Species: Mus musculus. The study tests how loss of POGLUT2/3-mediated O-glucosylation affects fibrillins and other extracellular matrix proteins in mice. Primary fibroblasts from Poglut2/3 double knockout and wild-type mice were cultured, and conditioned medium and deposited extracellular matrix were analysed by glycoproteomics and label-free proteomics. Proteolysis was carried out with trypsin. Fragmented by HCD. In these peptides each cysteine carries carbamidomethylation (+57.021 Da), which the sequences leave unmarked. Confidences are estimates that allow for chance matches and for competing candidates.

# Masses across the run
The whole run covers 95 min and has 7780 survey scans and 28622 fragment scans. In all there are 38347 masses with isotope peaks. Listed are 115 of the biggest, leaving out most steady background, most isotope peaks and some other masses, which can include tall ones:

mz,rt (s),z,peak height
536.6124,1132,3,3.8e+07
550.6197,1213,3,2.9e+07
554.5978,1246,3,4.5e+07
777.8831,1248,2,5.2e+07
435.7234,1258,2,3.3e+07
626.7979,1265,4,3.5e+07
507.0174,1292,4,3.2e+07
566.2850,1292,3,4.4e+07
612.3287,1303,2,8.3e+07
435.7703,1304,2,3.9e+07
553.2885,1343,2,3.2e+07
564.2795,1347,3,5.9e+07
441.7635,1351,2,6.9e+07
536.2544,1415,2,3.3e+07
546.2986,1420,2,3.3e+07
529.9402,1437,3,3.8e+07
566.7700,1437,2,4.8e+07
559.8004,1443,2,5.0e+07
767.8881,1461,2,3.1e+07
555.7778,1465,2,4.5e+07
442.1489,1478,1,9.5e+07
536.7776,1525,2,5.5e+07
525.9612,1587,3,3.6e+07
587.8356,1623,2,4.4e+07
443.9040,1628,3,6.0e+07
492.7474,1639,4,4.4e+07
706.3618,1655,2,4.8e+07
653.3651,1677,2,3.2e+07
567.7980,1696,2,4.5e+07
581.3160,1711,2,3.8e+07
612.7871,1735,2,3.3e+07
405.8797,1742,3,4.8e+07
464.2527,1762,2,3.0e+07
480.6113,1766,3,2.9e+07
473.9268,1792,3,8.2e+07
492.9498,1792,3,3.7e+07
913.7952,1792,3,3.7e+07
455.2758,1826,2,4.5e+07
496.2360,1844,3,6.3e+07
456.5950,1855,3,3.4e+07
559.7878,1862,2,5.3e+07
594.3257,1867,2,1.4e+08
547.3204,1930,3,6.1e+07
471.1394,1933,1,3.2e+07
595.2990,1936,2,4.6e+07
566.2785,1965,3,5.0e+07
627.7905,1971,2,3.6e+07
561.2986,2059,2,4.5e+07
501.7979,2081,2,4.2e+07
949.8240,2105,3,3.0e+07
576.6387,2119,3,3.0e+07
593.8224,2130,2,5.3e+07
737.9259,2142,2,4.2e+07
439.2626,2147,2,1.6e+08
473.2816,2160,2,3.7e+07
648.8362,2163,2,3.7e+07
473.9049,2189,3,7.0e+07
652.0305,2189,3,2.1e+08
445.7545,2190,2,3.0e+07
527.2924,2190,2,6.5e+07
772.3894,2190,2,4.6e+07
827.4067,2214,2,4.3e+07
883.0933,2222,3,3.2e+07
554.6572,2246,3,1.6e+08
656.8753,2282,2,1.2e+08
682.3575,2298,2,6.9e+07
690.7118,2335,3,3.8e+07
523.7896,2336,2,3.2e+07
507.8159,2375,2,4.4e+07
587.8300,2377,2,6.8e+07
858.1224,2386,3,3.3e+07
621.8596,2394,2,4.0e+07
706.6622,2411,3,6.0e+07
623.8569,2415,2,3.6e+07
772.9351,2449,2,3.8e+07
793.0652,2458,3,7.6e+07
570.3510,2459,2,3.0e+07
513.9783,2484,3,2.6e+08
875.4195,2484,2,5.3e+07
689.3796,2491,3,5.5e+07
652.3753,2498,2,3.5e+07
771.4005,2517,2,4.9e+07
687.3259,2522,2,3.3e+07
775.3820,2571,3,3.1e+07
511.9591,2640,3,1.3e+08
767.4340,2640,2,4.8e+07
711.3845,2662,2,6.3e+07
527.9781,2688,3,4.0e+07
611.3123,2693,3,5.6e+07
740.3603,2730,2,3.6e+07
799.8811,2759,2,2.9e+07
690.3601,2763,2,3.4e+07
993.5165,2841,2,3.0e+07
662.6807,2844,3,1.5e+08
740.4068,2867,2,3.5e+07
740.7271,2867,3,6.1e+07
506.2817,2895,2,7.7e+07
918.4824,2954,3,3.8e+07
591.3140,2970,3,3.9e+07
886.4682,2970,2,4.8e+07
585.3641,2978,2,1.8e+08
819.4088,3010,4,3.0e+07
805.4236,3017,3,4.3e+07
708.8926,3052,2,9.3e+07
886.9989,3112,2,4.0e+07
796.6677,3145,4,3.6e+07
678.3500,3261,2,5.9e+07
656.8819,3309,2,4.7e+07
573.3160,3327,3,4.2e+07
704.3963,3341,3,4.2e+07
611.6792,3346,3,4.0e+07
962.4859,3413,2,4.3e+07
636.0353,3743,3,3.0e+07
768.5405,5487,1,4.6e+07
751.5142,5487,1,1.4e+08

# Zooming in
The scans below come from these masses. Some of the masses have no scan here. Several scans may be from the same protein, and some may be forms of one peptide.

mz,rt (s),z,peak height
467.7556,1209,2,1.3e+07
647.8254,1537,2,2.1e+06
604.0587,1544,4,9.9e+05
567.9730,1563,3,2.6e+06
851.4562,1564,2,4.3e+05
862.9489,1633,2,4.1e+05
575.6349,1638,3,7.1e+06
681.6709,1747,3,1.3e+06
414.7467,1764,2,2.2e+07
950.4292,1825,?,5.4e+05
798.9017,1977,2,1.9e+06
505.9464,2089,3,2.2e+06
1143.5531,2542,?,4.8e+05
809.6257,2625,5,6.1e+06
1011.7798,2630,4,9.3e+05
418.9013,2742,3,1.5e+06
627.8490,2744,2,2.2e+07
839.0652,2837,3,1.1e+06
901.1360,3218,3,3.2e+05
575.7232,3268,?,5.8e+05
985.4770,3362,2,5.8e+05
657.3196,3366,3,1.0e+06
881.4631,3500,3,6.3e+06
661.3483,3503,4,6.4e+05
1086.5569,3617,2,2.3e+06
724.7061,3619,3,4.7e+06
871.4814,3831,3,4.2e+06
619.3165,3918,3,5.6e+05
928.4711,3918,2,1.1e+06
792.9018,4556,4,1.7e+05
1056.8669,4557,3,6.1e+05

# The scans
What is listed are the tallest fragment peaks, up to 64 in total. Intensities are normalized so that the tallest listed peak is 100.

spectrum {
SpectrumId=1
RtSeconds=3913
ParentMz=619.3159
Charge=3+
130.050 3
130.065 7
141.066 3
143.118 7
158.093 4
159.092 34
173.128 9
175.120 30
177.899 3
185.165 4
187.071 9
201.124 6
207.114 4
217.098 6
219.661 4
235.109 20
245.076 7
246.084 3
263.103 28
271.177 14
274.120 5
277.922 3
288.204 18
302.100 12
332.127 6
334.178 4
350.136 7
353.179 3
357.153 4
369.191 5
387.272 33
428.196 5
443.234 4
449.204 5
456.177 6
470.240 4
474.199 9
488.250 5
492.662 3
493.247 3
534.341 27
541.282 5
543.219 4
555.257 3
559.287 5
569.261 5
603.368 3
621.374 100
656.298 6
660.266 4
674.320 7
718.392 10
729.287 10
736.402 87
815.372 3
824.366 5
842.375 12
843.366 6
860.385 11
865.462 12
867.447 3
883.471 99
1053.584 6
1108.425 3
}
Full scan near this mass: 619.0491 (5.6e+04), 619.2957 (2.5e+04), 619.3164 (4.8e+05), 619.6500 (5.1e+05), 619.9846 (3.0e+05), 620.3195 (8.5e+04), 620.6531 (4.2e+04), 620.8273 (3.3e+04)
Candidate peptides:
  LSWTADEGIFDSFVIR: 99%
Peak identities: y1+ +R 175.120 | y2+ +I 288.204 | y3+ +V 387.272 | y4+ +F 534.341 | y5+ +S 621.374 | y6+ +D 736.402 | y7+ +F 883.471 | y9+ +GI 1053.584 | b2+ +LS 201.124 | b4+ +WT 488.250 | b5+ +A 559.287 | b6+ +D 674.320 | b8+ +EG 860.385 | y1-NH3+ 158.093 | y2-NH3+ 271.177 | y5-H2O+ 603.368 | y6-H2O+ 718.392 | y7-H2O+ 865.462 | b3-H2O+ 369.191 | b4-H2O+ 470.240 | b5-H2O+ 541.282 | b8-H2O+ 842.375 | a2+ 173.128 | int. AD 187.071 | int. SF-CO 207.114 | int. SF-H2O 217.098 | int. SF 235.109 | int. DE 245.076 | int. FD 263.103 | int. SW 274.120 | int. DEG 302.100 | int. FDS-H2O 332.127 | int. SFV 334.178 | int. FDS 350.136 | int. DSFV 449.204 | int. WTAD 474.199 | Imm-W 159.092

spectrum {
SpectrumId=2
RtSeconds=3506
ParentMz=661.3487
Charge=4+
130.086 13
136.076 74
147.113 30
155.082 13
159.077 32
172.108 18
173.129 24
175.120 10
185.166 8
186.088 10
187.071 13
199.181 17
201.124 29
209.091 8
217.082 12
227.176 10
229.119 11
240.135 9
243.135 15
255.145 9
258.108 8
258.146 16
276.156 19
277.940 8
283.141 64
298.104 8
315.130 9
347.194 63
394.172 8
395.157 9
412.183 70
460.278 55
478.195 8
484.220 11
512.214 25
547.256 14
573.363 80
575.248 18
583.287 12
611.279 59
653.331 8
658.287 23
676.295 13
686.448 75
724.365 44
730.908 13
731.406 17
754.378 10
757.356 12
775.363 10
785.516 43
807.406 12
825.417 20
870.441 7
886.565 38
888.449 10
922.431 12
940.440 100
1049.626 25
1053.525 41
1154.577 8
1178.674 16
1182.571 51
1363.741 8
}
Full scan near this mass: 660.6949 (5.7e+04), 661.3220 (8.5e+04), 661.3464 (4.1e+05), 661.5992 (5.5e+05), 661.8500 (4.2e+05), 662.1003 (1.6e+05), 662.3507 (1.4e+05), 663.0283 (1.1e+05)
Candidate peptides:
  DATSHVLTDLEPGQEYTVLLIAEK: 99%
Peak identities: y1+ +K 147.113 | y2+ +E 276.156 | y3+ +A 347.194 | y4+ +I 460.278 | y5+ +L 573.363 | y6+ +L 686.448 | y7+ +V 785.516 | y8+ +T 886.565 | y9+ +Y 1049.626 | y10+ +E 1178.674 | y12+ +GQ 1363.741 | y13++ +P 730.908 | b2+ +DA 187.071 | b5+ +TSH 512.214 | b6+ +V 611.279 | b7+ +L 724.365 | b8+ +T 825.417 | b9+ +D 940.440 | b10+ +L 1053.525 | b11+ +E 1182.571 | y1-NH3+ 130.086 | y2-H2O+ 258.146 | b8-H2O+ 807.406 | b9-H2O+ 922.431 | a2+ 159.077 | a5+ 484.220 | a6+ 583.287 | a11+ 1154.577 | int. PG 155.082 | int. TV-CO 173.129 | int. GQ 186.088 | int. LL-CO 199.181 | int. TV 201.124 | int. TD 217.082 | int. LL 227.176 | int. DL 229.119 | int. LE 243.135 | int. QE 258.108 | int. PGQ 283.141 | int. GQE 315.130 | int. EPGQ 412.183 | int. GQEY 478.195 | int. PGQEY 575.248 | int. PGQEYT 676.295 | Imm-Y 136.076 | y13++ M+1 731.406

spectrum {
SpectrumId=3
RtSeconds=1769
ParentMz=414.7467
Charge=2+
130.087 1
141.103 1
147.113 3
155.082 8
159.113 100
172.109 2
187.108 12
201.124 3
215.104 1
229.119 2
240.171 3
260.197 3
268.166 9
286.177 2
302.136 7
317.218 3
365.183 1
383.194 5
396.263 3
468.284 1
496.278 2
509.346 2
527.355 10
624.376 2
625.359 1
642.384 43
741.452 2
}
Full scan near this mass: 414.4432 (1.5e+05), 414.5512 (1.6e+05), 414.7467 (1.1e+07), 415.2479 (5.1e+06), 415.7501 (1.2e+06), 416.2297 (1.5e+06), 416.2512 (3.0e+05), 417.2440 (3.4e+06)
Candidate peptides:
  SVDLPGLK: 99%
Peak identities: y1+ +K 147.113 | y2+ +L 260.197 | y3+ +G 317.218 | y5+ +LP 527.355 | y6+ +D 642.384 | y7+ +V 741.452 | b2+ +SV 187.108 | b3+ +D 302.136 | y1-NH3+ 130.087 | y4-H2O+ 396.263 | y6-H2O+ 624.376 | y6-NH3+ 625.359 | a2+ 159.113 | int. PG 155.082 | int. DL-CO 201.124 | int. VD 215.104 | int. DL 229.119 | int. LPG 268.166 | int. DLPG 383.194

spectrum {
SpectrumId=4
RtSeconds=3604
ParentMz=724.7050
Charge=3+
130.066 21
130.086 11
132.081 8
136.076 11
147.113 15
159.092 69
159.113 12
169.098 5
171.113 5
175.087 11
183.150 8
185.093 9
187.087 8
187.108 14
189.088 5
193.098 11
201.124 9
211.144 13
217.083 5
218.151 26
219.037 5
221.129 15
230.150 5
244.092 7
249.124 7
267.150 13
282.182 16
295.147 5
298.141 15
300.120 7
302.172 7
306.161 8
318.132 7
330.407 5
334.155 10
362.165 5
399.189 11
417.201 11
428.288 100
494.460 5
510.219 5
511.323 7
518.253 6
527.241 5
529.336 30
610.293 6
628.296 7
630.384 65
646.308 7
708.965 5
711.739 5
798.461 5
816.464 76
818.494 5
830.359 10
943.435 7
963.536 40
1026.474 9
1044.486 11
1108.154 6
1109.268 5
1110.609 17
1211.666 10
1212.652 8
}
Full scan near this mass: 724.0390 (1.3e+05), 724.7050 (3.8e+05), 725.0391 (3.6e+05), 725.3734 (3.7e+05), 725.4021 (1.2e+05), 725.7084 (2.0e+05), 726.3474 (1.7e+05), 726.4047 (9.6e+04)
Candidate peptides:
  VSETTQDSLTFFWTTPLAK: 99%
Peak identities: y1+ +K 147.113 | y2+ +A 218.151 | y4+ +PL 428.288 | y5+ +T 529.336 | y6+ +T 630.384 | y7+ +W 816.464 | y8+ +F 963.536 | y9+ +F 1110.609 | y10+ +T 1211.666 | b2+ +VS 187.108 | b4+ +ET 417.201 | b5+ +T 518.253 | b6+ +Q 646.308 | y1-NH3+ 130.086 | y2-NH3+ 201.124 | y5-H2O+ 511.323 | y7-H2O+ 798.461 | b2-H2O+ 169.098 | b3-H2O+ 298.141 | b4-H2O+ 399.189 | b6-H2O+ 628.296 | b8-H2O+ 830.359 | b9-H2O+ 943.435 | b10-H2O+ 1044.486 | a2+ 159.113 | int. PL-CO 183.150 | int. SE-CO 189.088 | int. PL 211.144 | int. SE 217.083 | int. TF-CO 221.129 | int. QD 244.092 | int. TF 249.124 | int. FF-CO 267.150 | int. PLA 282.182 | int. FF 295.147 | int. SET-H2O 300.120 | int. SLT 302.172 | int. FW-CO 306.161 | int. SET 318.132 | int. FW 334.155 | Imm-W 159.092

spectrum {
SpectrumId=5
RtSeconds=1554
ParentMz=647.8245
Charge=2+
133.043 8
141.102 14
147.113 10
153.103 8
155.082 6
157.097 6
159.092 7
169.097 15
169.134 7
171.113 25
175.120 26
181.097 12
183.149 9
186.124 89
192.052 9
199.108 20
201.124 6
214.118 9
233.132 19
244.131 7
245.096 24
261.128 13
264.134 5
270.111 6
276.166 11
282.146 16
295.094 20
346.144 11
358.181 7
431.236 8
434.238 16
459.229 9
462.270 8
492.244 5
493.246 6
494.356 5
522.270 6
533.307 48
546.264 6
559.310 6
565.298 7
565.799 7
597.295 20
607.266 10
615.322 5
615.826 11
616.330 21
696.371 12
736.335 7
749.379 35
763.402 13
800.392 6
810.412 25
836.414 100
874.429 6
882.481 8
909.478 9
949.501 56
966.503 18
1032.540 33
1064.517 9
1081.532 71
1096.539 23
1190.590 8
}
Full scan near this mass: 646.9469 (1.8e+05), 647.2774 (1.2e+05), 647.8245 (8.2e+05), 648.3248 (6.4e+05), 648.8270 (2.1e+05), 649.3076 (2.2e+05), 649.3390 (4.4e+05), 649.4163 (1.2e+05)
Candidate peptides:
  TPM[Oxidation]LSTDVSTAR: 99%
Peak identities: y1+ +R 175.120 | y4+ +STA 434.238 | y5+ +V 533.307 | y7+ +TD 749.379 | y8+ +S 836.414 | y9+ +L 949.501 | y10+ +M[Oxidation] 1096.539 | y11++ +P 597.295 | b2+ +TP 199.108 | b3+ +M[Oxidation] 346.144 | b4+ +L 459.229 | b5+ +S 546.264 | y10-CH4SO+ 1032.540 | y11-CH4SO++ 565.298 | b2-H2O+ 181.097 | b3-CH4SO+ 282.146 | a2+ 171.113 | a4+ 431.236 | parent-CH4SO++ 615.826 | int. PM[Oxidation]L 358.181 | y11-CH4SO++ M+1 565.799

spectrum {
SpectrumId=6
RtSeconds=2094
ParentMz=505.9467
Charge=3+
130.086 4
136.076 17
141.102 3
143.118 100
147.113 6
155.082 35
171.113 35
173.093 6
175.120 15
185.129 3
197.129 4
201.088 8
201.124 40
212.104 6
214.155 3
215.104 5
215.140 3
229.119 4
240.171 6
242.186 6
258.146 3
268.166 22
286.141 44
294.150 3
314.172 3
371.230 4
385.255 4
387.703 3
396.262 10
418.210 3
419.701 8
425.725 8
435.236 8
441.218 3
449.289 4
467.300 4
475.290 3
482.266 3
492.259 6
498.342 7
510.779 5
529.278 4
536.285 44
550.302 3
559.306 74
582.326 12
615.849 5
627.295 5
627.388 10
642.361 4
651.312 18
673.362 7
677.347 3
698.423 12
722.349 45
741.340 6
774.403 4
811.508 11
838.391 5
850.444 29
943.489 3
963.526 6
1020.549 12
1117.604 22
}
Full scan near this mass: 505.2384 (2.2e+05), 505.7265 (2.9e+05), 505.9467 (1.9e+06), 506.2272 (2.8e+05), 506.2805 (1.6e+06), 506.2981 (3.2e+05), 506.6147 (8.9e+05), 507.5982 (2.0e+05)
Candidate peptides:
  AVDIPGLKADTPYR: 99%
Peak identities: y1+ +R 175.120 | y3+ +PY 435.236 | y4+ +T 536.285 | y5+ +D 651.312 | y6+ +A 722.349 | y7+ +K 850.444 | y7++ 425.725 | y8+ +L 963.526 | y8++ 482.266 | y9+ +G 1020.549 | y9++ 510.779 | y10+ +P 1117.604 | y10++ 559.306 | y11++ +I 615.849 | y12++ +D 673.362 | b2+ +AV 171.113 | b3+ +D 286.141 | y3-NH3+ 418.210 | y10-H2O++ 550.302 | a2+ 143.118 | a3+ 258.146 | int. PG 155.082 | int. DI-CO 201.124 | int. VD 215.104 | int. DI 229.119 | int. LK 242.186 | int. IPG 268.166 | int. PGLK 396.262 | int. PGLKA 467.300 | int. PGLKAD 582.326 | Imm-Y 136.076

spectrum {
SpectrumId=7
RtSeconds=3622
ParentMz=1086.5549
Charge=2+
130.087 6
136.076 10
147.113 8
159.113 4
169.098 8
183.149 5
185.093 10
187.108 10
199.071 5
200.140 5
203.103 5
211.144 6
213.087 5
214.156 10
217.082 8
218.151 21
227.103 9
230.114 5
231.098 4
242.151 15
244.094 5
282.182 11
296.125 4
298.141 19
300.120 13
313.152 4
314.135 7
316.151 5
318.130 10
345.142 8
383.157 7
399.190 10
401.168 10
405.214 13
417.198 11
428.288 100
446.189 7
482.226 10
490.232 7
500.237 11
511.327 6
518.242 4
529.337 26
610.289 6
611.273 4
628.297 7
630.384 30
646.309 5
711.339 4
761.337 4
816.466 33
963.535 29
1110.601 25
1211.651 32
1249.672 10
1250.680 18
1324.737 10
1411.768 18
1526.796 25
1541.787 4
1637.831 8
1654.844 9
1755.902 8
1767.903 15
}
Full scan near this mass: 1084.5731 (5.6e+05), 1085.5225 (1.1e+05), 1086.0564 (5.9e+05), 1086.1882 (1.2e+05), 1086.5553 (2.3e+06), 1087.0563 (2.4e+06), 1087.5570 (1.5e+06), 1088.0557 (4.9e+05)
The same neutral mass as scan 4, in a different charge state and at about the same time. Recurring here: that scan's y2+, y4+, y5+, y6+, y7+, y8+, y9+ and y10+.
Candidate peptides:
  VSETTQDSLTFFWTTPLAK: 99%
Peak identities: y1+ +K 147.113 | y2+ +A 218.151 | y4+ +PL 428.288 | y5+ +T 529.337 | y6+ +T 630.384 | y7+ +W 816.466 | y8+ +F 963.535 | y9+ +F 1110.601 | y10+ +T 1211.651 | y11+ +L 1324.737 | y12+ +S 1411.768 | y13+ +D 1526.796 | y14+ +Q 1654.844 | y15+ +T 1755.902 | b2+ +VS 187.108 | b3+ +E 316.151 | b4+ +T 417.198 | b6+ +TQ 646.309 | b7+ +D 761.337 | y1-NH3+ 130.087 | y2-H2O+ 200.140 | y5-H2O+ 511.327 | y14-NH3+ 1637.831 | b2-H2O+ 169.098 | b3-H2O+ 298.141 | b4-H2O+ 399.190 | b5-H2O+ 500.237 | b6-H2O+ 628.297 | a2+ 159.113 | int. PL-CO 183.149 | int. TT-H2O 185.093 | int. SE-H2O 199.071 | int. TT 203.103 | int. PL 211.144 | int. ET-H2O 213.087 | int. SE 217.082 | int. TQ 230.114 | int. ET 231.098 | int. QD 244.094 | int. PLA 282.182 | int. SET-H2O 300.120 | int. SET 318.130 | int. TQD 345.142 | int. TTQD 446.189

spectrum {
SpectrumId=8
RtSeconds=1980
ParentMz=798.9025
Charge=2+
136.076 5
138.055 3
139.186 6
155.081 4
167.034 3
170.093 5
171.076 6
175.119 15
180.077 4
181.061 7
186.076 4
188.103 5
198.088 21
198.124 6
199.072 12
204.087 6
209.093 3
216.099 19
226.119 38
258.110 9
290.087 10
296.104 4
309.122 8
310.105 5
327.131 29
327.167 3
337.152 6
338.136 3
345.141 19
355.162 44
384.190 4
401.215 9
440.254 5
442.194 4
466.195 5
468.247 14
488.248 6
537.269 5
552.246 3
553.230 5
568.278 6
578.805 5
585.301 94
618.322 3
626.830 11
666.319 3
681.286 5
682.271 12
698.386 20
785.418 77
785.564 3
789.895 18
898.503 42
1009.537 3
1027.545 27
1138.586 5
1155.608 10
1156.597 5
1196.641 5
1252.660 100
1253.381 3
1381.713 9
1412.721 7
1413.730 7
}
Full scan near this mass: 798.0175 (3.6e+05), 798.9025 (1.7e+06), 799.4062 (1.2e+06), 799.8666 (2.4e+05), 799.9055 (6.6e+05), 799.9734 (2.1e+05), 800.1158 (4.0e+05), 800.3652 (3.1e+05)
Candidate peptides:
  QSEPQEISLPSPER: 99%
Peak identities: y1+ +R 175.119 | y3+ +PE 401.215 | y4+ +S 488.248 | y5+ +P 585.301 | y6+ +L 698.386 | y7+ +S 785.418 | y8+ +I 898.503 | y9+ +E 1027.545 | y10+ +Q 1155.608 | y11+ +P 1252.660 | y11++ 626.830 | b2+ +QS 216.099 | b3+ +E 345.141 | b4+ +P 442.194 | y3-NH3+ 384.190 | y5-NH3+ 568.278 | y9-H2O+ 1009.537 | y10-NH3+ 1138.586 | y11-NH3++ 618.322 | b2-H2O+ 198.088 | b2-NH3+ 199.072 | b3-H2O+ 327.131 | b5-H2O+ 552.246 | b5-NH3+ 553.230 | b6-H2O+ 681.286 | b6-NH3+ 682.271 | a2+ 188.103 | parent-H2O++ 789.895 | int. PQ-CO 198.124 | int. PQ 226.119 | int. QE 258.110 | int. EPQ-H2O 337.152 | int. EPQ 355.162 | int. PQEI 468.247

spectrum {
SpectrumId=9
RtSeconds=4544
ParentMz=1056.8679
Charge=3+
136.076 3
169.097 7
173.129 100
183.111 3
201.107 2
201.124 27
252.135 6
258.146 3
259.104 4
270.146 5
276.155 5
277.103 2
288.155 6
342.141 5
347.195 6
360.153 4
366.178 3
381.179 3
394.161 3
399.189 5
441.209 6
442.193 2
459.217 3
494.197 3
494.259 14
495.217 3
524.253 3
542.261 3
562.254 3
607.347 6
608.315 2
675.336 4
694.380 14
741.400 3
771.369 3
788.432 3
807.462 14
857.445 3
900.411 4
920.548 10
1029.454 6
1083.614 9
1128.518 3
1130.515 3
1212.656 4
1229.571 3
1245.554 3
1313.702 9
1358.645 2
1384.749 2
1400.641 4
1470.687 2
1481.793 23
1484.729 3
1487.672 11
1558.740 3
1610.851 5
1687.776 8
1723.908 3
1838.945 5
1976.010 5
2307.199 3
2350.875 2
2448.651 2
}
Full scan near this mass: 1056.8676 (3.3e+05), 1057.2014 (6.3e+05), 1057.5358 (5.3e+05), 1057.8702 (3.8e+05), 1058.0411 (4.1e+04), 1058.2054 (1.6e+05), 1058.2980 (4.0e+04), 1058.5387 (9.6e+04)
Candidate peptides:
  TVSGNTVEYELHDLEPATEYILSIFAEK: 99%
Peak identities: y2+ +EK 276.155 | y3+ +A 347.195 | y4+ +F 494.259 | y5+ +I 607.347 | y6+ +S 694.380 | y7+ +L 807.462 | y8+ +I 920.548 | y9+ +Y 1083.614 | y10+ +E 1212.656 | y11+ +T 1313.702 | y12+ +A 1384.749 | y13+ +P 1481.793 | y13++ 741.400 | y14+ +E 1610.851 | y15+ +L 1723.908 | y16+ +D 1838.945 | y17+ +H 1976.010 | y26++ 1484.729 | b2+ +TV 201.124 | b3+ +S 288.155 | b5+ +GN 459.217 | b14+ 1558.740 | b15+ +E 1687.776 | y2-H2O+ 258.146 | b2-H2O+ 183.111 | b3-H2O+ 270.146 | b5-H2O+ 441.209 | b5-NH3+ 442.193 | b6-H2O+ 542.261 | b14-NH3++ 771.369 | a2+ 173.129 | int. PA 169.097 | int. SGN 259.104 | int. SGNT 360.153 | int. LHD 366.178 | int. TEY 394.161 | int. EPAT 399.189 | int. ELHD 495.217 | int. PATEY 562.254 | int. PATEYI 675.336 | Imm-Y 136.076

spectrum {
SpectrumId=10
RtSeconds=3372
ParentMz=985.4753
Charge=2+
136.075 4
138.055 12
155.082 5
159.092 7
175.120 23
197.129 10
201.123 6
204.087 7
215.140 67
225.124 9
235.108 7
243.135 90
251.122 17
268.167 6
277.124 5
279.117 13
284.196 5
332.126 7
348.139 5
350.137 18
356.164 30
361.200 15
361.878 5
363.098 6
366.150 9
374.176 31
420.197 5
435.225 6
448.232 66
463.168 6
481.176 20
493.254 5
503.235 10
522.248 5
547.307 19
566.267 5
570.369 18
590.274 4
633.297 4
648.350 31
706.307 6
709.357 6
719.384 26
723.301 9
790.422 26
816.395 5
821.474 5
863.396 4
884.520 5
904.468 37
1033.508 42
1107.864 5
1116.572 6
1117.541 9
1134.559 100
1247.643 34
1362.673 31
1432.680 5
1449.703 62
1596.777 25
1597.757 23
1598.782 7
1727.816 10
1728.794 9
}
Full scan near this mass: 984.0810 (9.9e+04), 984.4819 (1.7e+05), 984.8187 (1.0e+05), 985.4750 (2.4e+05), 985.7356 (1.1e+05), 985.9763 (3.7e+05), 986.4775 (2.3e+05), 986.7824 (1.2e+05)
Candidate peptides:
  EIMFSDITENAATVSWR: 99%
Peak identities: y1+ +R 175.120 | y2+ +W 361.200 | y3+ +S 448.232 | y4+ +V 547.307 | y5+ +T 648.350 | y6+ +A 719.384 | y7+ +A 790.422 | y8+ +N 904.468 | y9+ +E 1033.508 | y10+ +T 1134.559 | y11+ +I 1247.643 | y12+ +D 1362.673 | y13+ +S 1449.703 | y14+ +F 1596.777 | y15+ +M 1727.816 | b2+ +EI 243.135 | b3+ +M 374.176 | b6+ +FSD 723.301 | y10-NH3+ 1117.541 | y13-NH3+ 1432.680 | b2-H2O+ 225.124 | b3-H2O+ 356.164 | b4-H2O+ 503.235 | a2+ 215.140 | int. TV 201.123 | int. FS 235.108 | int. MF-CO 251.122 | int. MF 279.117 | int. FSD-H2O 332.126 | int. MFS-H2O 348.139 | int. FSD 350.137 | int. MFS 366.150 | int. MFSD 481.176 | Imm-W 159.092

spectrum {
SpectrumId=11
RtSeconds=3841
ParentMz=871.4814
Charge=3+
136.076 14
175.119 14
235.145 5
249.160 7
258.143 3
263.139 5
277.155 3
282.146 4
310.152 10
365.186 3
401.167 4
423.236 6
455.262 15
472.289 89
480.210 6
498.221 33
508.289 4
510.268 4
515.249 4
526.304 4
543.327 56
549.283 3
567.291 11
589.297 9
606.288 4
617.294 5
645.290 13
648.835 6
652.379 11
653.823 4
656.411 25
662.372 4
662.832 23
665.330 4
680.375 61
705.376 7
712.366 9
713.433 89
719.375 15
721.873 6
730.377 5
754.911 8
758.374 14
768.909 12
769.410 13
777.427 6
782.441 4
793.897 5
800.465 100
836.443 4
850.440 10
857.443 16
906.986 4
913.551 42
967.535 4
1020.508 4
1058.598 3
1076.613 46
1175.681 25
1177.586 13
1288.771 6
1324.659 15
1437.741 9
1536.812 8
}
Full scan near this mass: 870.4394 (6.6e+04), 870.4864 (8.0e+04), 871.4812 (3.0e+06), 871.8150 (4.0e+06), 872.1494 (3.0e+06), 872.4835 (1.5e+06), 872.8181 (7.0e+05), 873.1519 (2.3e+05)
Candidate peptides:
  TAHISGLPPSTDFIVYLSGIAPSIR: 99%
Peak identities: y1+ +R 175.119 | y4+ +PSI 472.289 | y5+ +A 543.327 | y6+ +I 656.411 | y7+ +G 713.433 | y8+ +S 800.465 | y9+ +L 913.551 | y10+ +Y 1076.613 | y11+ +V 1175.681 | y12+ +I 1288.771 | b3+ +TAH 310.152 | b4+ +I 423.236 | b5+ +S 510.268 | b6+ +G 567.291 | b7+ +L 680.375 | b8+ +P 777.427 | b12+ 1177.586 | b12++ 589.297 | b13+ +F 1324.659 | b13++ 662.832 | b14+ +I 1437.741 | b14++ 719.375 | b15+ +V 1536.812 | b15++ 768.909 | b16++ +Y 850.440 | b17++ +L 906.986 | y4-NH3+ 455.262 | y5-NH3+ 526.304 | y10-H2O+ 1058.598 | b6-H2O+ 549.283 | b13-H2O++ 653.823 | a7+ 652.379 | int. VY-CO 235.145 | int. YL-CO 249.160 | int. ISG 258.143 | int. VY 263.139 | int. YL 277.155 | int. PPS 282.146 | int. PSTD 401.167 | int. PPSTD 498.221 | int. PPSTDF 645.290 | Imm-Y 136.076 | b15++ M+1 769.410

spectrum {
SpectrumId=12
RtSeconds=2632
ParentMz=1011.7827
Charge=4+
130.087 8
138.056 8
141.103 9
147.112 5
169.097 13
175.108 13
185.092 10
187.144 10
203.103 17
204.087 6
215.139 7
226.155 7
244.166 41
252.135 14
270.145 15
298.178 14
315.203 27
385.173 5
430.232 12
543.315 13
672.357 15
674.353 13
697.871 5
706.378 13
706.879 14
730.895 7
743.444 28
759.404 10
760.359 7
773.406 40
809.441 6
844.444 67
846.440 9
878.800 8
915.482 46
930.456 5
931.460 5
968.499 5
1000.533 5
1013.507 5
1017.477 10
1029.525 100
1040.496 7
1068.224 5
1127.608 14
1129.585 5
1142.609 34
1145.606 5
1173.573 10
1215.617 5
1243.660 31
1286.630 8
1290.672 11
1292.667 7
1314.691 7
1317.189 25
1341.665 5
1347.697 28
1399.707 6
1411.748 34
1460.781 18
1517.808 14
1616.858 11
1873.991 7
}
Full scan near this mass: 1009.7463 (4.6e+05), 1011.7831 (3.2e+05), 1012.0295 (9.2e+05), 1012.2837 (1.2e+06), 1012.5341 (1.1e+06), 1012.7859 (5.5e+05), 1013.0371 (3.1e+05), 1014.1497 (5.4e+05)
Candidate peptides:
  TTLTGLRPGTEYGIGVSAVKGDKESDPATINAATEIDAPK: 99%
Peak identities: y1+ +K 147.112 | y2+ +P 244.166 | y3+ +A 315.203 | y4+ +D 430.232 | y5+ +I 543.315 | y6+ +E 672.357 | y7+ +T 773.406 | y8+ +A 844.444 | y9+ +A 915.482 | y10+ +N 1029.525 | y11+ +I 1142.609 | y12+ +T 1243.660 | y13+ +A 1314.691 | y14+ +P 1411.748 | y14++ 706.378 | y26++ 1292.667 | b2+ +TT 203.103 | b7+ 743.444 | b11+ 1127.608 | b12+ +Y 1290.672 | b13+ +G 1347.697 | b13++ 674.353 | b14+ +I 1460.781 | b14++ 730.895 | b15+ +G 1517.808 | b15++ 759.404 | b16+ +V 1616.858 | b26++ 1317.189 | y1-NH3+ 130.087 | y2-H2O+ 226.155 | y14-NH3++ 697.871 | b2-H2O+ 185.092 | b3-H2O+ 298.178 | a2+ 175.108 | int. PA-CO 141.103 | int. PA 169.097 | int. TL-CO 187.144 | int. TL 215.139 | int. PAT-H2O 252.135 | int. PAT 270.145 | int. PGTE 385.173 | y14++ M+1 706.879

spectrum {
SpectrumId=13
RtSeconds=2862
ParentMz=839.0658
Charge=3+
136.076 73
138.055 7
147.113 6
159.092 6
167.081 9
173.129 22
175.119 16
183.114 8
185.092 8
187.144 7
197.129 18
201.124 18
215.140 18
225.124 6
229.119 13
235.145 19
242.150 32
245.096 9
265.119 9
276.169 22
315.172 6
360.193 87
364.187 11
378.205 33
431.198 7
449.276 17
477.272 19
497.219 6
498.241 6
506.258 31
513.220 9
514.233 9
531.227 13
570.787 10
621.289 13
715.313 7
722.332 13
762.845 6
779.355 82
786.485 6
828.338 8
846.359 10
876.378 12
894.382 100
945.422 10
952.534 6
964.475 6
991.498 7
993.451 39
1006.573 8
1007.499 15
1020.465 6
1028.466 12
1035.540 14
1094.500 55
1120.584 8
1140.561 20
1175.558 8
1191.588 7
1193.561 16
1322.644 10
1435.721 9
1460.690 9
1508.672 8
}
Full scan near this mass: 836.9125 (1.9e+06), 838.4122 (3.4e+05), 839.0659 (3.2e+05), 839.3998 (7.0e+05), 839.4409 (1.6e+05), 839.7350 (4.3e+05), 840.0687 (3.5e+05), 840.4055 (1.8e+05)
Candidate peptides:
  ITYVPMTGGAPSM[Oxidation]VTVDGTDTETR: 80%
  ITYVPM[Oxidation]TGGAPSMVTVDGTDTETR: 20%
Peak identities (best match): y1+ +R 175.119 | y2+ +T 276.169 | y4+ +TE 506.258 | y5+ +D 621.289 | y6+ +T 722.332 | y7+ +G 779.355 | y8+ +D 894.382 | y9+ +V 993.451 | y9++ 497.219 | y10+ +T 1094.500 | y11+ +V 1193.561 | y14++ +PSM[Oxidation] 762.845 | b2+ +IT 215.140 | b3+ +Y 378.205 | b4+ +V 477.272 | b10+ 991.498 | b12+ +PS 1175.558 | y8-H2O+ 876.378 | y14-CH4SO+ 1460.690 | b2-H2O+ 197.129 | b3-H2O+ 360.193 | a2+ 187.144 | a4+ 449.276 | int. PS-H2O 167.081 | int. VT-CO 173.129 | int. VT-H2O 183.114 | int. PS 185.092 | int. VT 201.124 | int. TY 265.119 | int. TYV 364.187 | int. PSM[Oxidation]V 431.198 | Imm-Y 136.076

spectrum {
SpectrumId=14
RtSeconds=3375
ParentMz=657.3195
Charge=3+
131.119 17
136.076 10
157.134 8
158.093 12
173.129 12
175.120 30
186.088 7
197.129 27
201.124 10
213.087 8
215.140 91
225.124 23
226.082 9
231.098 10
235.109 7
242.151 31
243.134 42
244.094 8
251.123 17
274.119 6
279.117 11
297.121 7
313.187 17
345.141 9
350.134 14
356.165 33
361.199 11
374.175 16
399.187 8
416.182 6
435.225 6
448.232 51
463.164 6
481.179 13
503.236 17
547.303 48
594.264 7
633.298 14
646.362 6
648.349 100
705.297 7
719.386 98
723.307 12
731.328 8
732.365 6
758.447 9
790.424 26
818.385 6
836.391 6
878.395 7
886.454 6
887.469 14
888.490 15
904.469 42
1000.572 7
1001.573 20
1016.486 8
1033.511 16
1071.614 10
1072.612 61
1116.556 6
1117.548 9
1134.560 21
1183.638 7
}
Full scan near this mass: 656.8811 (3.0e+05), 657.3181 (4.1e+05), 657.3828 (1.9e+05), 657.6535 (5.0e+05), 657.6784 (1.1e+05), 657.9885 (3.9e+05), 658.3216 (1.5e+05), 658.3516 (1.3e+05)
Same neutral mass as scan 10, in a different charge state and at about the same time. The peaks in common include that scan's y3+, y4+, y5+, y6+, y7+, y8+, y9+ and y10+.
Candidate peptides:
  EIMFSDITENAATVSWR: 99%
Peak identities: y1+ +R 175.120 | y2+ +W 361.199 | y3+ +S 448.232 | y4+ +V 547.303 | y5+ +T 648.349 | y6+ +A 719.386 | y7+ +A 790.424 | y8+ +N 904.469 | y9+ +E 1033.511 | y10+ +T 1134.560 | b2+ +EI 243.134 | b3+ +M 374.175 | b6+ +FSD 723.307 | b7+ +I 836.391 | y1-NH3+ 158.093 | y8-H2O+ 886.454 | y9-NH3+ 1016.486 | y10-H2O+ 1116.556 | b2-H2O+ 225.124 | b3-H2O+ 356.165 | b4-H2O+ 503.236 | b6-H2O+ 705.297 | b7-H2O+ 818.385 | a2+ 215.140 | int. TV-CO 173.129 | int. NA 186.088 | int. TV 201.124 | int. TE-H2O 213.087 | int. EN-H2O 226.082 | int. TE 231.098 | int. FS 235.109 | int. EN 244.094 | int. MF-CO 251.123 | int. SW 274.119 | int. MF 279.117 | int. TEN 345.141 | int. FSD 350.134 | int. TENA 416.182 | int. MFSD 481.179
Probable second peptide in the scan: IQAIELEDLLR [z=2] - b2+ 242.151 | b3+ 313.187 | y6+ 758.447 | y8+ 1000.572 | y9+ 1071.614

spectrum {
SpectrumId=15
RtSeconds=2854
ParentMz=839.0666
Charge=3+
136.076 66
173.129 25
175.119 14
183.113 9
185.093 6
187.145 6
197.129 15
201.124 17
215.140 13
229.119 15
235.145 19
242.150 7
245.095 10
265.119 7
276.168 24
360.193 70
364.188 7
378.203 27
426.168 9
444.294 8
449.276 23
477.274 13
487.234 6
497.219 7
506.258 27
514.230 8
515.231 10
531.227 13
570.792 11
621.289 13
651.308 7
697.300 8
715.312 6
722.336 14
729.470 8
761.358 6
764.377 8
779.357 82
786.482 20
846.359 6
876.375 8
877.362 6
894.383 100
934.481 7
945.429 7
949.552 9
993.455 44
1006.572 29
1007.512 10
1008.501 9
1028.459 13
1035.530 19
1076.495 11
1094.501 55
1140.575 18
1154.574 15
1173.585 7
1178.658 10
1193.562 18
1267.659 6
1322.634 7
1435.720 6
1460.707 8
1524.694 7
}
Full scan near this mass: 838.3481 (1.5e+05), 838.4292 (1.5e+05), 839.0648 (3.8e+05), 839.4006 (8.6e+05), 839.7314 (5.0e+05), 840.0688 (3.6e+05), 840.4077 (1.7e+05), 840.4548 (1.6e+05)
Candidate peptides:
  ITYVPMTGGAPSM[Oxidation]VTVDGTDTETR: 80%
  ITYVPM[Oxidation]TGGAPSMVTVDGTDTETR: 20%
Peak identities (best match): y1+ +R 175.119 | y2+ +T 276.168 | y4+ +TE 506.258 | y5+ +D 621.289 | y6+ +T 722.336 | y7+ +G 779.357 | y8+ +D 894.383 | y9+ +V 993.455 | y10+ +T 1094.501 | y11+ +V 1193.562 | y14+ +PSM[Oxidation] 1524.694 | b2+ +IT 215.140 | b3+ +Y 378.203 | b4+ +V 477.274 | y8-H2O+ 876.375 | y8-NH3+ 877.362 | y10-H2O+ 1076.495 | b2-H2O+ 197.129 | b3-H2O+ 360.193 | a2+ 187.145 | a4+ 449.276 | int. VT-CO 173.129 | int. VT-H2O 183.113 | int. PS 185.093 | int. VT 201.124 | int. TY 265.119 | int. TYV 364.188 | int. PMTGGA 515.231 | Imm-Y 136.076

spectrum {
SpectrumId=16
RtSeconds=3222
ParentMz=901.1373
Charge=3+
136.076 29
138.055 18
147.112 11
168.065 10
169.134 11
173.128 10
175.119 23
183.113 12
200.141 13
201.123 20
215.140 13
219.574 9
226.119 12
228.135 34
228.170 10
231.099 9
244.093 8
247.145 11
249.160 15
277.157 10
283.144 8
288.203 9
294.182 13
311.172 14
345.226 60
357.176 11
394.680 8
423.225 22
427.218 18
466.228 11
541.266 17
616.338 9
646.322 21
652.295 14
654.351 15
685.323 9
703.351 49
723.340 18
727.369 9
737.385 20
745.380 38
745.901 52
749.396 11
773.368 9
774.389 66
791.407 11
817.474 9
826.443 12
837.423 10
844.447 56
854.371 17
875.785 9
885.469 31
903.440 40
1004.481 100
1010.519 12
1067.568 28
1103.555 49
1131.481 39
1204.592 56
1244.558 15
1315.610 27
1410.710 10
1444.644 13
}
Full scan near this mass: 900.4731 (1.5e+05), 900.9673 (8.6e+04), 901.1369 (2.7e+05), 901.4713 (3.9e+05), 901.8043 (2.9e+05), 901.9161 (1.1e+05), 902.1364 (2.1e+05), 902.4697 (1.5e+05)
Candidate peptides:
  VKASTEEVPSLENLTVTEAGWDGLR: 90%
Peak identities: y1+ +R 175.119 | y2+ +L 288.203 | y3+ +G 345.226 | y5+ +WD 646.322 | y6+ +G 703.351 | y7+ +A 774.389 | y8+ +E 903.440 | y9+ +T 1004.481 | y10+ +V 1103.555 | y11+ +T 1204.592 | y15++ 837.423 | b2+ +VK 228.170 | b6+ 616.338 | b7+ +E 745.380 | b8+ +V 844.447 | b14++ 749.396 | b7-H2O+ 727.369 | b8-H2O+ 826.443 | b10-H2O+ 1010.519 | b15-NH3++ 791.407 | int. SL-CO 173.128 | int. SL-H2O 183.113 | int. KA 200.141 | int. SL 201.123 | int. LT 215.140 | int. NL 228.135 | int. TE 231.099 | int. EN 244.093 | int. LEN 357.176 | int. PSLE 427.218 | int. PSLEN 541.266

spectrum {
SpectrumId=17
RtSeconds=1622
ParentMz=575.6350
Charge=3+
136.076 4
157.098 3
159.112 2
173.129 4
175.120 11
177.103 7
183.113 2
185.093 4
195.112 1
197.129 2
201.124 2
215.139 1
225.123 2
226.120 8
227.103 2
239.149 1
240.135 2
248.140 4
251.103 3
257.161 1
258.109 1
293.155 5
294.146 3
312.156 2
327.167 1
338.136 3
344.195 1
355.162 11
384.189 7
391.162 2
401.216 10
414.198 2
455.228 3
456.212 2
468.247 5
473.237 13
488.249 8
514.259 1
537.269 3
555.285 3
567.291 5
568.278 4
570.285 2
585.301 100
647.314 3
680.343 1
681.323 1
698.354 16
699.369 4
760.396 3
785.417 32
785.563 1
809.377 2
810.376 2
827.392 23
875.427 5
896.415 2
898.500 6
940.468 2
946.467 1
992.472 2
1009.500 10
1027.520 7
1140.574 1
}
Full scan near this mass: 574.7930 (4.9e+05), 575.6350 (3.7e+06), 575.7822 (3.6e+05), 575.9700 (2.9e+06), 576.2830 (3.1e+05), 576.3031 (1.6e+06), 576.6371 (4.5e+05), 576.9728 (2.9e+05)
Compared with scan 8, this peptide measures about 128.09 Da heavier. Recurring here: scan 8's y1+, y3+, y4+, y5+, y7+ and y8+. Moved by the same mass: that scan's b2+ to 344.195 (b3+ here), b3+ to 473.237 (b4+ here), b4+ to 570.285 (b5+ here).
Candidate peptides:
  KQSEPQEISLPSPER: 99%
Peak identities: y1+ +R 175.120 | y3+ +PE 401.216 | y4+ +S 488.249 | y5+ +P 585.301 | y5++ 293.155 | y7+ +SL 785.417 | y8+ +I 898.500 | b2+ +KQ 257.161 | b3+ +S 344.195 | b4+ +E 473.237 | b5+ +P 570.285 | b6+ +Q 698.354 | b7+ +E 827.392 | b7++ 414.198 | b8+ +I 940.468 | b9+ +S 1027.520 | b9++ 514.259 | y3-NH3+ 384.189 | y5-H2O+ 567.291 | y5-NH3+ 568.278 | b2-H2O+ 239.149 | b2-NH3+ 240.135 | b3-NH3+ 327.167 | b4-H2O+ 455.228 | b4-NH3+ 456.212 | b6-H2O+ 680.343 | b6-NH3+ 681.323 | b7-H2O+ 809.377 | b7-NH3+ 810.376 | b9-H2O+ 1009.500 | int. PS-CO 157.098 | int. IS-CO 173.129 | int. IS-H2O 183.113 | int. PS 185.093 | int. IS 201.124 | int. PQ 226.120 | int. EP 227.103 | int. QE 258.109 | int. EPQ 355.162 | int. PQEI 468.247

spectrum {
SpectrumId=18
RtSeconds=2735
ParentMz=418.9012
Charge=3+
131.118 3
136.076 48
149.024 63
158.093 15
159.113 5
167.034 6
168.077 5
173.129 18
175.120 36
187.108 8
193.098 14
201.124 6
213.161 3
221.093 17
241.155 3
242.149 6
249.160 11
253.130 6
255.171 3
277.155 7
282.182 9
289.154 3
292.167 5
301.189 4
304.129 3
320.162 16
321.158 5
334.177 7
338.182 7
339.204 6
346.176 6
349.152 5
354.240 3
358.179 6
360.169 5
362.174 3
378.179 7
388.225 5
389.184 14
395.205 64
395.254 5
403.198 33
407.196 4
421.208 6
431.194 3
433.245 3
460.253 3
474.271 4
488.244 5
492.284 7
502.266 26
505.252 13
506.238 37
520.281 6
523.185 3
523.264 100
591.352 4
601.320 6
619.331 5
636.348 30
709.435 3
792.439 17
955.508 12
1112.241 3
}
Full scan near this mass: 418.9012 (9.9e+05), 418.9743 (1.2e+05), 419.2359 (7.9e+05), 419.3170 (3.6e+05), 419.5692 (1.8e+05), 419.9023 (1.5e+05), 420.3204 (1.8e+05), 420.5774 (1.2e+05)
Candidate peptides:
  VSIYGVIQGYR: 99%
Peak identities: y1+ +R 175.120 | y2+ +Y 338.182 | y3+ +G 395.205 | y4+ +Q 523.264 | y5+ +I 636.348 | y7+ +GV 792.439 | y8+ +Y 955.508 | b2+ +VS 187.108 | b5+ +IYG 520.281 | y1-NH3+ 158.093 | y2-NH3+ 321.158 | y3-NH3+ 378.179 | y4-H2O+ 505.252 | y4-NH3+ 506.238 | b3-H2O+ 282.182 | b5-H2O+ 502.266 | a2+ 159.113 | a5+ 492.284 | int. SI-CO 173.129 | int. YG-CO 193.098 | int. SI 201.124 | int. VI 213.161 | int. YG 221.093 | int. IQ 242.149 | int. IY-CO 249.160 | int. IY 277.155 | int. YGV 320.162 | int. IYG 334.177 | int. QGY 349.152 | int. SIYG 421.208 | int. IYGV 433.245 | Imm-Y 136.076

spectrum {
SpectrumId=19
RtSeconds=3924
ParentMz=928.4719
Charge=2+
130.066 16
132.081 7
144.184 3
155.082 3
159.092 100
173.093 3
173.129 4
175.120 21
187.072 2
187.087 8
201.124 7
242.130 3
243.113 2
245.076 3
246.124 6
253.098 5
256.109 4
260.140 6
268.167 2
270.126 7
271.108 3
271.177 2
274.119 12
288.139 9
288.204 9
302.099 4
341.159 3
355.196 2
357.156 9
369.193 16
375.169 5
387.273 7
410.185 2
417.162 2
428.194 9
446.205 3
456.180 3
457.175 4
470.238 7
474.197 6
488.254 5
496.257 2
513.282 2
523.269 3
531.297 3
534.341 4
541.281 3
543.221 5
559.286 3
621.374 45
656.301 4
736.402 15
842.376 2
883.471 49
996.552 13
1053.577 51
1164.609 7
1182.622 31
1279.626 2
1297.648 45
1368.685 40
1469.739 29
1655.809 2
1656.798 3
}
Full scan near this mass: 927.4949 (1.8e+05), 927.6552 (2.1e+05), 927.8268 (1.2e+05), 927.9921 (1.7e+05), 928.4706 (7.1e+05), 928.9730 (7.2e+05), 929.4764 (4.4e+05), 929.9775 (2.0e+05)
The same neutral mass as scan 1, in a different charge state and at about the same time. The peaks in common include that scan's y1+, y2+, y3+, y4+, y5+, y6+, y7+ and y9+.
Candidate peptides:
  LSWTADEGIFDSFVIR: 99%
Peak identities: y1+ +R 175.120 | y2+ +I 288.204 | y3+ +V 387.273 | y4+ +F 534.341 | y5+ +S 621.374 | y6+ +D 736.402 | y7+ +F 883.471 | y8+ +I 996.552 | y9+ +G 1053.577 | y10+ +E 1182.622 | y11+ +D 1297.648 | y12+ +A 1368.685 | y13+ +T 1469.739 | y14+ +W 1655.809 | b2+ +LS 201.124 | b4+ +WT 488.254 | b5+ +A 559.286 | y2-NH3+ 271.177 | y10-H2O+ 1164.609 | y11-H2O+ 1279.626 | b3-H2O+ 369.193 | b4-H2O+ 470.238 | b5-H2O+ 541.281 | b6-H2O+ 656.301 | b8-H2O+ 842.376 | a2+ 173.129 | a5+ 531.297 | int. TA-H2O 155.082 | int. TA 173.093 | int. AD 187.072 | int. DE 245.076 | int. SW-CO 246.124 | int. SW-H2O 256.109 | int. SW 274.119 | int. DEG 302.099 | int. SWT-H2O 357.156 | int. SWT 375.169 | int. TADE 417.162 | int. SWTA 446.205 | int. WTAD 474.197 | Imm-W 159.092

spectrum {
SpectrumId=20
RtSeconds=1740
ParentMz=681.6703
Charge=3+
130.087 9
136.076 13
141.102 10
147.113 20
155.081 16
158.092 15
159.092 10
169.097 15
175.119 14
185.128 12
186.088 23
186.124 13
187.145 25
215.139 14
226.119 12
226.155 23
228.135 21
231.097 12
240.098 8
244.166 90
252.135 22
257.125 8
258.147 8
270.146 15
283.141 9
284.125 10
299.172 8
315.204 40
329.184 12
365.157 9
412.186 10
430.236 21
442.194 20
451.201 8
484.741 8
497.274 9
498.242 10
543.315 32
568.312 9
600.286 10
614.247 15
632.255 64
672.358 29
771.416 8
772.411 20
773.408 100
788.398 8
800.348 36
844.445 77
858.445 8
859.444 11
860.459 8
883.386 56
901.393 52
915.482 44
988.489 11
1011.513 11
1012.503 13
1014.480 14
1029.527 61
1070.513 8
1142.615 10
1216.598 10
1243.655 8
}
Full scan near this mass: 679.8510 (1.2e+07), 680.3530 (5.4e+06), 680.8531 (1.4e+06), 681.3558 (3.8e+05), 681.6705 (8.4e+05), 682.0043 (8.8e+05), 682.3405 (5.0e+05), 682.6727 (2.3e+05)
Compared with scan 12, this peptide measures about 2001.11 Da lighter. The peaks in common include that scan's y5+, y6+, y7+, y8+, y9+, y10+, y11+ and y12+.
Candidate peptides:
  GDKESDPATINAATEIDAPK: 99%
Peak identities: y1+ +K 147.113 | y2+ +P 244.166 | y3+ +A 315.204 | y4+ +D 430.236 | y5+ +I 543.315 | y6+ +E 672.358 | y7+ +T 773.408 | y8+ +A 844.445 | y9+ +A 915.482 | y10+ +N 1029.527 | y11+ +I 1142.615 | y12+ +T 1243.655 | b6+ 632.255 | b7++ +P 365.157 | b8+ +A 800.348 | b9+ +T 901.393 | b9++ 451.201 | b10+ +I 1014.480 | b12++ +NA 600.286 | y1-NH3+ 130.087 | y2-H2O+ 226.155 | y10-H2O+ 1011.513 | y10-NH3+ 1012.503 | b3-H2O+ 283.141 | b3-NH3+ 284.125 | b4-H2O+ 412.186 | b6-H2O+ 614.247 | b9-H2O+ 883.386 | b9-H2O++ 442.194 | int. PA-CO 141.102 | int. NA-CO 158.092 | int. PA 169.097 | int. NA 186.088 | int. TI-CO 187.145 | int. TI 215.139 | int. IN 228.135 | int. TE 231.097 | int. PAT-H2O 252.135 | int. NAA 257.125 | int. KE 258.147 | int. PAT 270.146 | int. INA 299.172 | int. TIN 329.184 | int. PATIN 497.274 | int. PATINA 568.312

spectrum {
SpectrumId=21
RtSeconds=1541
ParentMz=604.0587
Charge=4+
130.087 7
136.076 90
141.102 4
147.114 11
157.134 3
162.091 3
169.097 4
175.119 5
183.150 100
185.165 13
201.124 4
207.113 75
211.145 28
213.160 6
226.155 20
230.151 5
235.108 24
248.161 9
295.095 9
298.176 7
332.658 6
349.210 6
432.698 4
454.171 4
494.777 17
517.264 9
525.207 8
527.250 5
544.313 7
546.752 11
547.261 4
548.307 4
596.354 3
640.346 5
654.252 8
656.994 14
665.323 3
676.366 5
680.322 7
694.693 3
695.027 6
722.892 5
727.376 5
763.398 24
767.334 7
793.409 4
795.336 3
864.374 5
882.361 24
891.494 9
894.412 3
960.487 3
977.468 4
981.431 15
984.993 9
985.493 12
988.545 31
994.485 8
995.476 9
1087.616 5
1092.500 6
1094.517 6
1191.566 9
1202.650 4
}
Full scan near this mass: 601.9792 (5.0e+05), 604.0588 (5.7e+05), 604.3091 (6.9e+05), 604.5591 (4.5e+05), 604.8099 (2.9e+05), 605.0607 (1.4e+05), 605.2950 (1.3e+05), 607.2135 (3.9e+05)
Candidate peptides:
  YAPISGGDHAEIDVPKSQQATTK: 99%
Peak identities: y1+ +K 147.114 | y2+ +T 248.161 | y3+ +T 349.210 | y5+ +QA 548.307 | y6+ +Q 676.366 | y7+ +S 763.398 | y8+ +K 891.494 | y9+ +P 988.545 | y9++ 494.777 | y10+ +V 1087.616 | y10++ 544.313 | y11+ +D 1202.650 | y13++ +EI 722.892 | y19++ 984.993 | y19+++ 656.994 | y20+++ +I 694.693 | b2+ +YA 235.108 | b19+++ 665.323 | y1-NH3+ 130.087 | y2-H2O+ 230.151 | a2+ 207.113 | int. AP-CO 141.102 | int. AP 169.097 | int. PI-CO 183.150 | int. IS 201.124 | int. PI 211.145 | int. PK 226.155 | int. PIS 298.176 | int. PISGGD 527.250 | int. PKSQQA 640.346 | Imm-Y 136.076 | y20+++ M+1 695.027 | y19++ M+1 985.493

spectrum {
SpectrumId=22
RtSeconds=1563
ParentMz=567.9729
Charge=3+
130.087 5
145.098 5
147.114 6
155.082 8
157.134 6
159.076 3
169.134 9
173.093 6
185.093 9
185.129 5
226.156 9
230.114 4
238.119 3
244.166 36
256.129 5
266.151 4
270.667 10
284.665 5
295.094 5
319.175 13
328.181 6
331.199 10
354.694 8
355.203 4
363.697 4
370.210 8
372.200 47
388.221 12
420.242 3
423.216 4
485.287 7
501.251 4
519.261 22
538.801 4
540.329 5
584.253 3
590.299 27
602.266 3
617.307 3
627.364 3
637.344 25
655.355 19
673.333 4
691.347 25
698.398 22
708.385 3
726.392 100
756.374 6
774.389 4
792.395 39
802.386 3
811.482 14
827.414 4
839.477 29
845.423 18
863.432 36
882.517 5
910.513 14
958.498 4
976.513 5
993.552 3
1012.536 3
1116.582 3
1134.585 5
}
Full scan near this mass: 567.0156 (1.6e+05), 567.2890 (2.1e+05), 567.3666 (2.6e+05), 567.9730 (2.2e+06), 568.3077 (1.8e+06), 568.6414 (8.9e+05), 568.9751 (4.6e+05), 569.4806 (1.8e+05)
Candidate peptides:
  RSQPVSAIATTAMGSPK: 99%
Peak identities: y1+ +K 147.114 | y2+ +P 244.166 | y3+ +S 331.199 | y4+ +G 388.221 | y5+ +M 519.261 | y6+ +A 590.299 | y7+ +T 691.347 | y8+ +T 792.395 | y9+ +A 863.432 | y10+ +I 976.513 | y12+ +SA 1134.585 | b3+ +RSQ 372.200 | b5++ +PV 284.665 | b6+ +S 655.355 | b6++ 328.181 | b7+ +A 726.392 | b7++ 363.697 | b8+ +I 839.477 | b8++ 420.242 | b9+ +A 910.513 | y1-NH3+ 130.087 | y2-H2O+ 226.156 | y4-H2O+ 370.210 | y5-H2O+ 501.251 | y7-H2O+ 673.333 | y8-H2O+ 774.389 | y9-H2O+ 845.423 | y9-H2O++ 423.216 | y10-H2O+ 958.498 | y12-H2O+ 1116.582 | b6-H2O+ 637.344 | b6-H2O++ 319.175 | b7-H2O+ 708.385 | b7-H2O++ 354.694 | b10-H2O+ 993.552 | a6+ 627.364 | a7+ 698.398 | a8+ 811.482 | a9+ 882.517 | int. AT-CO 145.098 | int. AT-H2O 155.082 | int. AI-CO 157.134 | int. SA 159.076 | int. AT 173.093 | int. SP 185.093 | int. AI 185.129

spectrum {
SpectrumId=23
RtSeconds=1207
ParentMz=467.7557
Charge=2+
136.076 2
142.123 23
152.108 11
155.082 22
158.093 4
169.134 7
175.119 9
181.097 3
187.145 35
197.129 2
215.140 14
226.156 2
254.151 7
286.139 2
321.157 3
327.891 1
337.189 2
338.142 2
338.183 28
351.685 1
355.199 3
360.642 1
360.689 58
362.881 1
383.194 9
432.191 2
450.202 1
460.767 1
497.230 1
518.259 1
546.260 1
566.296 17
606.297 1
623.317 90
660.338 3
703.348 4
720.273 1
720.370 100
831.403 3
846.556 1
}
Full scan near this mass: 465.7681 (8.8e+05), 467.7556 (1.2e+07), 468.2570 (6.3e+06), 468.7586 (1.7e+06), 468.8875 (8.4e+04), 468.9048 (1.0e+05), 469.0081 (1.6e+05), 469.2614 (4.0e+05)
Candidate peptides:
  LTPGVEYR: 99%
Peak identities: y1+ +R 175.119 | y2+ +Y 338.183 | y4+ +VE 566.296 | y5+ +G 623.317 | y6+ +P 720.370 | y6++ 360.689 | b2+ +LT 215.140 | y1-NH3+ 158.093 | y2-NH3+ 321.157 | y3-NH3+ 450.202 | y6-NH3+ 703.348 | y6-H2O++ 351.685 | b2-H2O+ 197.129 | a2+ 187.145 | int. PG 155.082 | int. PGV 254.151 | int. GVE 286.139 | int. TPGV 355.199 | int. PGVE 383.194 | int. PGVEY 546.260 | Imm-Y 136.076

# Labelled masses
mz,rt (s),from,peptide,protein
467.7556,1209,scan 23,LTPGVEYR,Tnc
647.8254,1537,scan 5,TPM[Oxidation]LSTDVSTAR,Tnc
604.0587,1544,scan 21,YAPISGGDHAEIDVPKSQQATTK,Tnc
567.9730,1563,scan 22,RSQPVSAIATTAMGSPK,Tnc
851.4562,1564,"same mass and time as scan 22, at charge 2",RSQPVSAIATTAMGSPK,Tnc
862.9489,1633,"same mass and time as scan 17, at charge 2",KQSEPQEISLPSPER,Tnc
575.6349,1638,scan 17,KQSEPQEISLPSPER,Tnc
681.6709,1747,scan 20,GDKESDPATINAATEIDAPK,Tnc
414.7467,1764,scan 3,SVDLPGLK,Tnc
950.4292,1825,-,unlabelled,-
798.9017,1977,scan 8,QSEPQEISLPSPER,Tnc
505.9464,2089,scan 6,AVDIPGLKADTPYR,Tnc
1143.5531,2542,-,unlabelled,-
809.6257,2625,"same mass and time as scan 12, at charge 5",TTLTGLRPGTEYGIGVSAVKGDKESDPATINAATEIDAPK,Tnc
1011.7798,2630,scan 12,TTLTGLRPGTEYGIGVSAVKGDKESDPATINAATEIDAPK,Tnc
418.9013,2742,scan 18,VSIYGVIQGYR,Tnc
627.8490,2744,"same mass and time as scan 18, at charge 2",VSIYGVIQGYR,Tnc
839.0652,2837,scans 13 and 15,ITYVPMTGGAPSM[Oxidation]VTVDGTDTETR (site uncertain),Tnc
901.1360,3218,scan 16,VKASTEEVPSLENLTVTEAGWDGLR,Tnc
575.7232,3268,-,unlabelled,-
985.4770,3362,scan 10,EIMFSDITENAATVSWR,Tnc
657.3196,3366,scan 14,EIMFSDITENAATVSWR,Tnc
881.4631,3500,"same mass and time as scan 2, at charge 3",DATSHVLTDLEPGQEYTVLLIAEK,Tnc
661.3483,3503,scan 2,DATSHVLTDLEPGQEYTVLLIAEK,Tnc
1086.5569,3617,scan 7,VSETTQDSLTFFWTTPLAK,Tnc
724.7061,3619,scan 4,VSETTQDSLTFFWTTPLAK,Tnc
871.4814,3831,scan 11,TAHISGLPPSTDFIVYLSGIAPSIR,Tnc
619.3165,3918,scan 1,LSWTADEGIFDSFVIR,Tnc
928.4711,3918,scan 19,LSWTADEGIFDSFVIR,Tnc
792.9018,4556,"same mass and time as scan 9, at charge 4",TVSGNTVEYELHDLEPATEYILSIFAEK,Tnc
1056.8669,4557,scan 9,TVSGNTVEYELHDLEPATEYILSIFAEK,Tnc

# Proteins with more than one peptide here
- Scans 1, 2, 3, 4, 5, 6, 7, 8, 9, 10, 11, 12, 13, 14, 15, 16, 17, 18, 19, 20, 21, 22 and 23: 19 peptides of Tenascin (Tnc, Q80YX1). These scans cover residues 927-989, 993-1011, 1034-1057, 1067-1091, 1219-1226, 1310-1346, 1401-1425, 1547-1562, 1568-1582, 1607-1640, 1651-1674, 1678-1685 and 1753-1780 of its 2110 residues.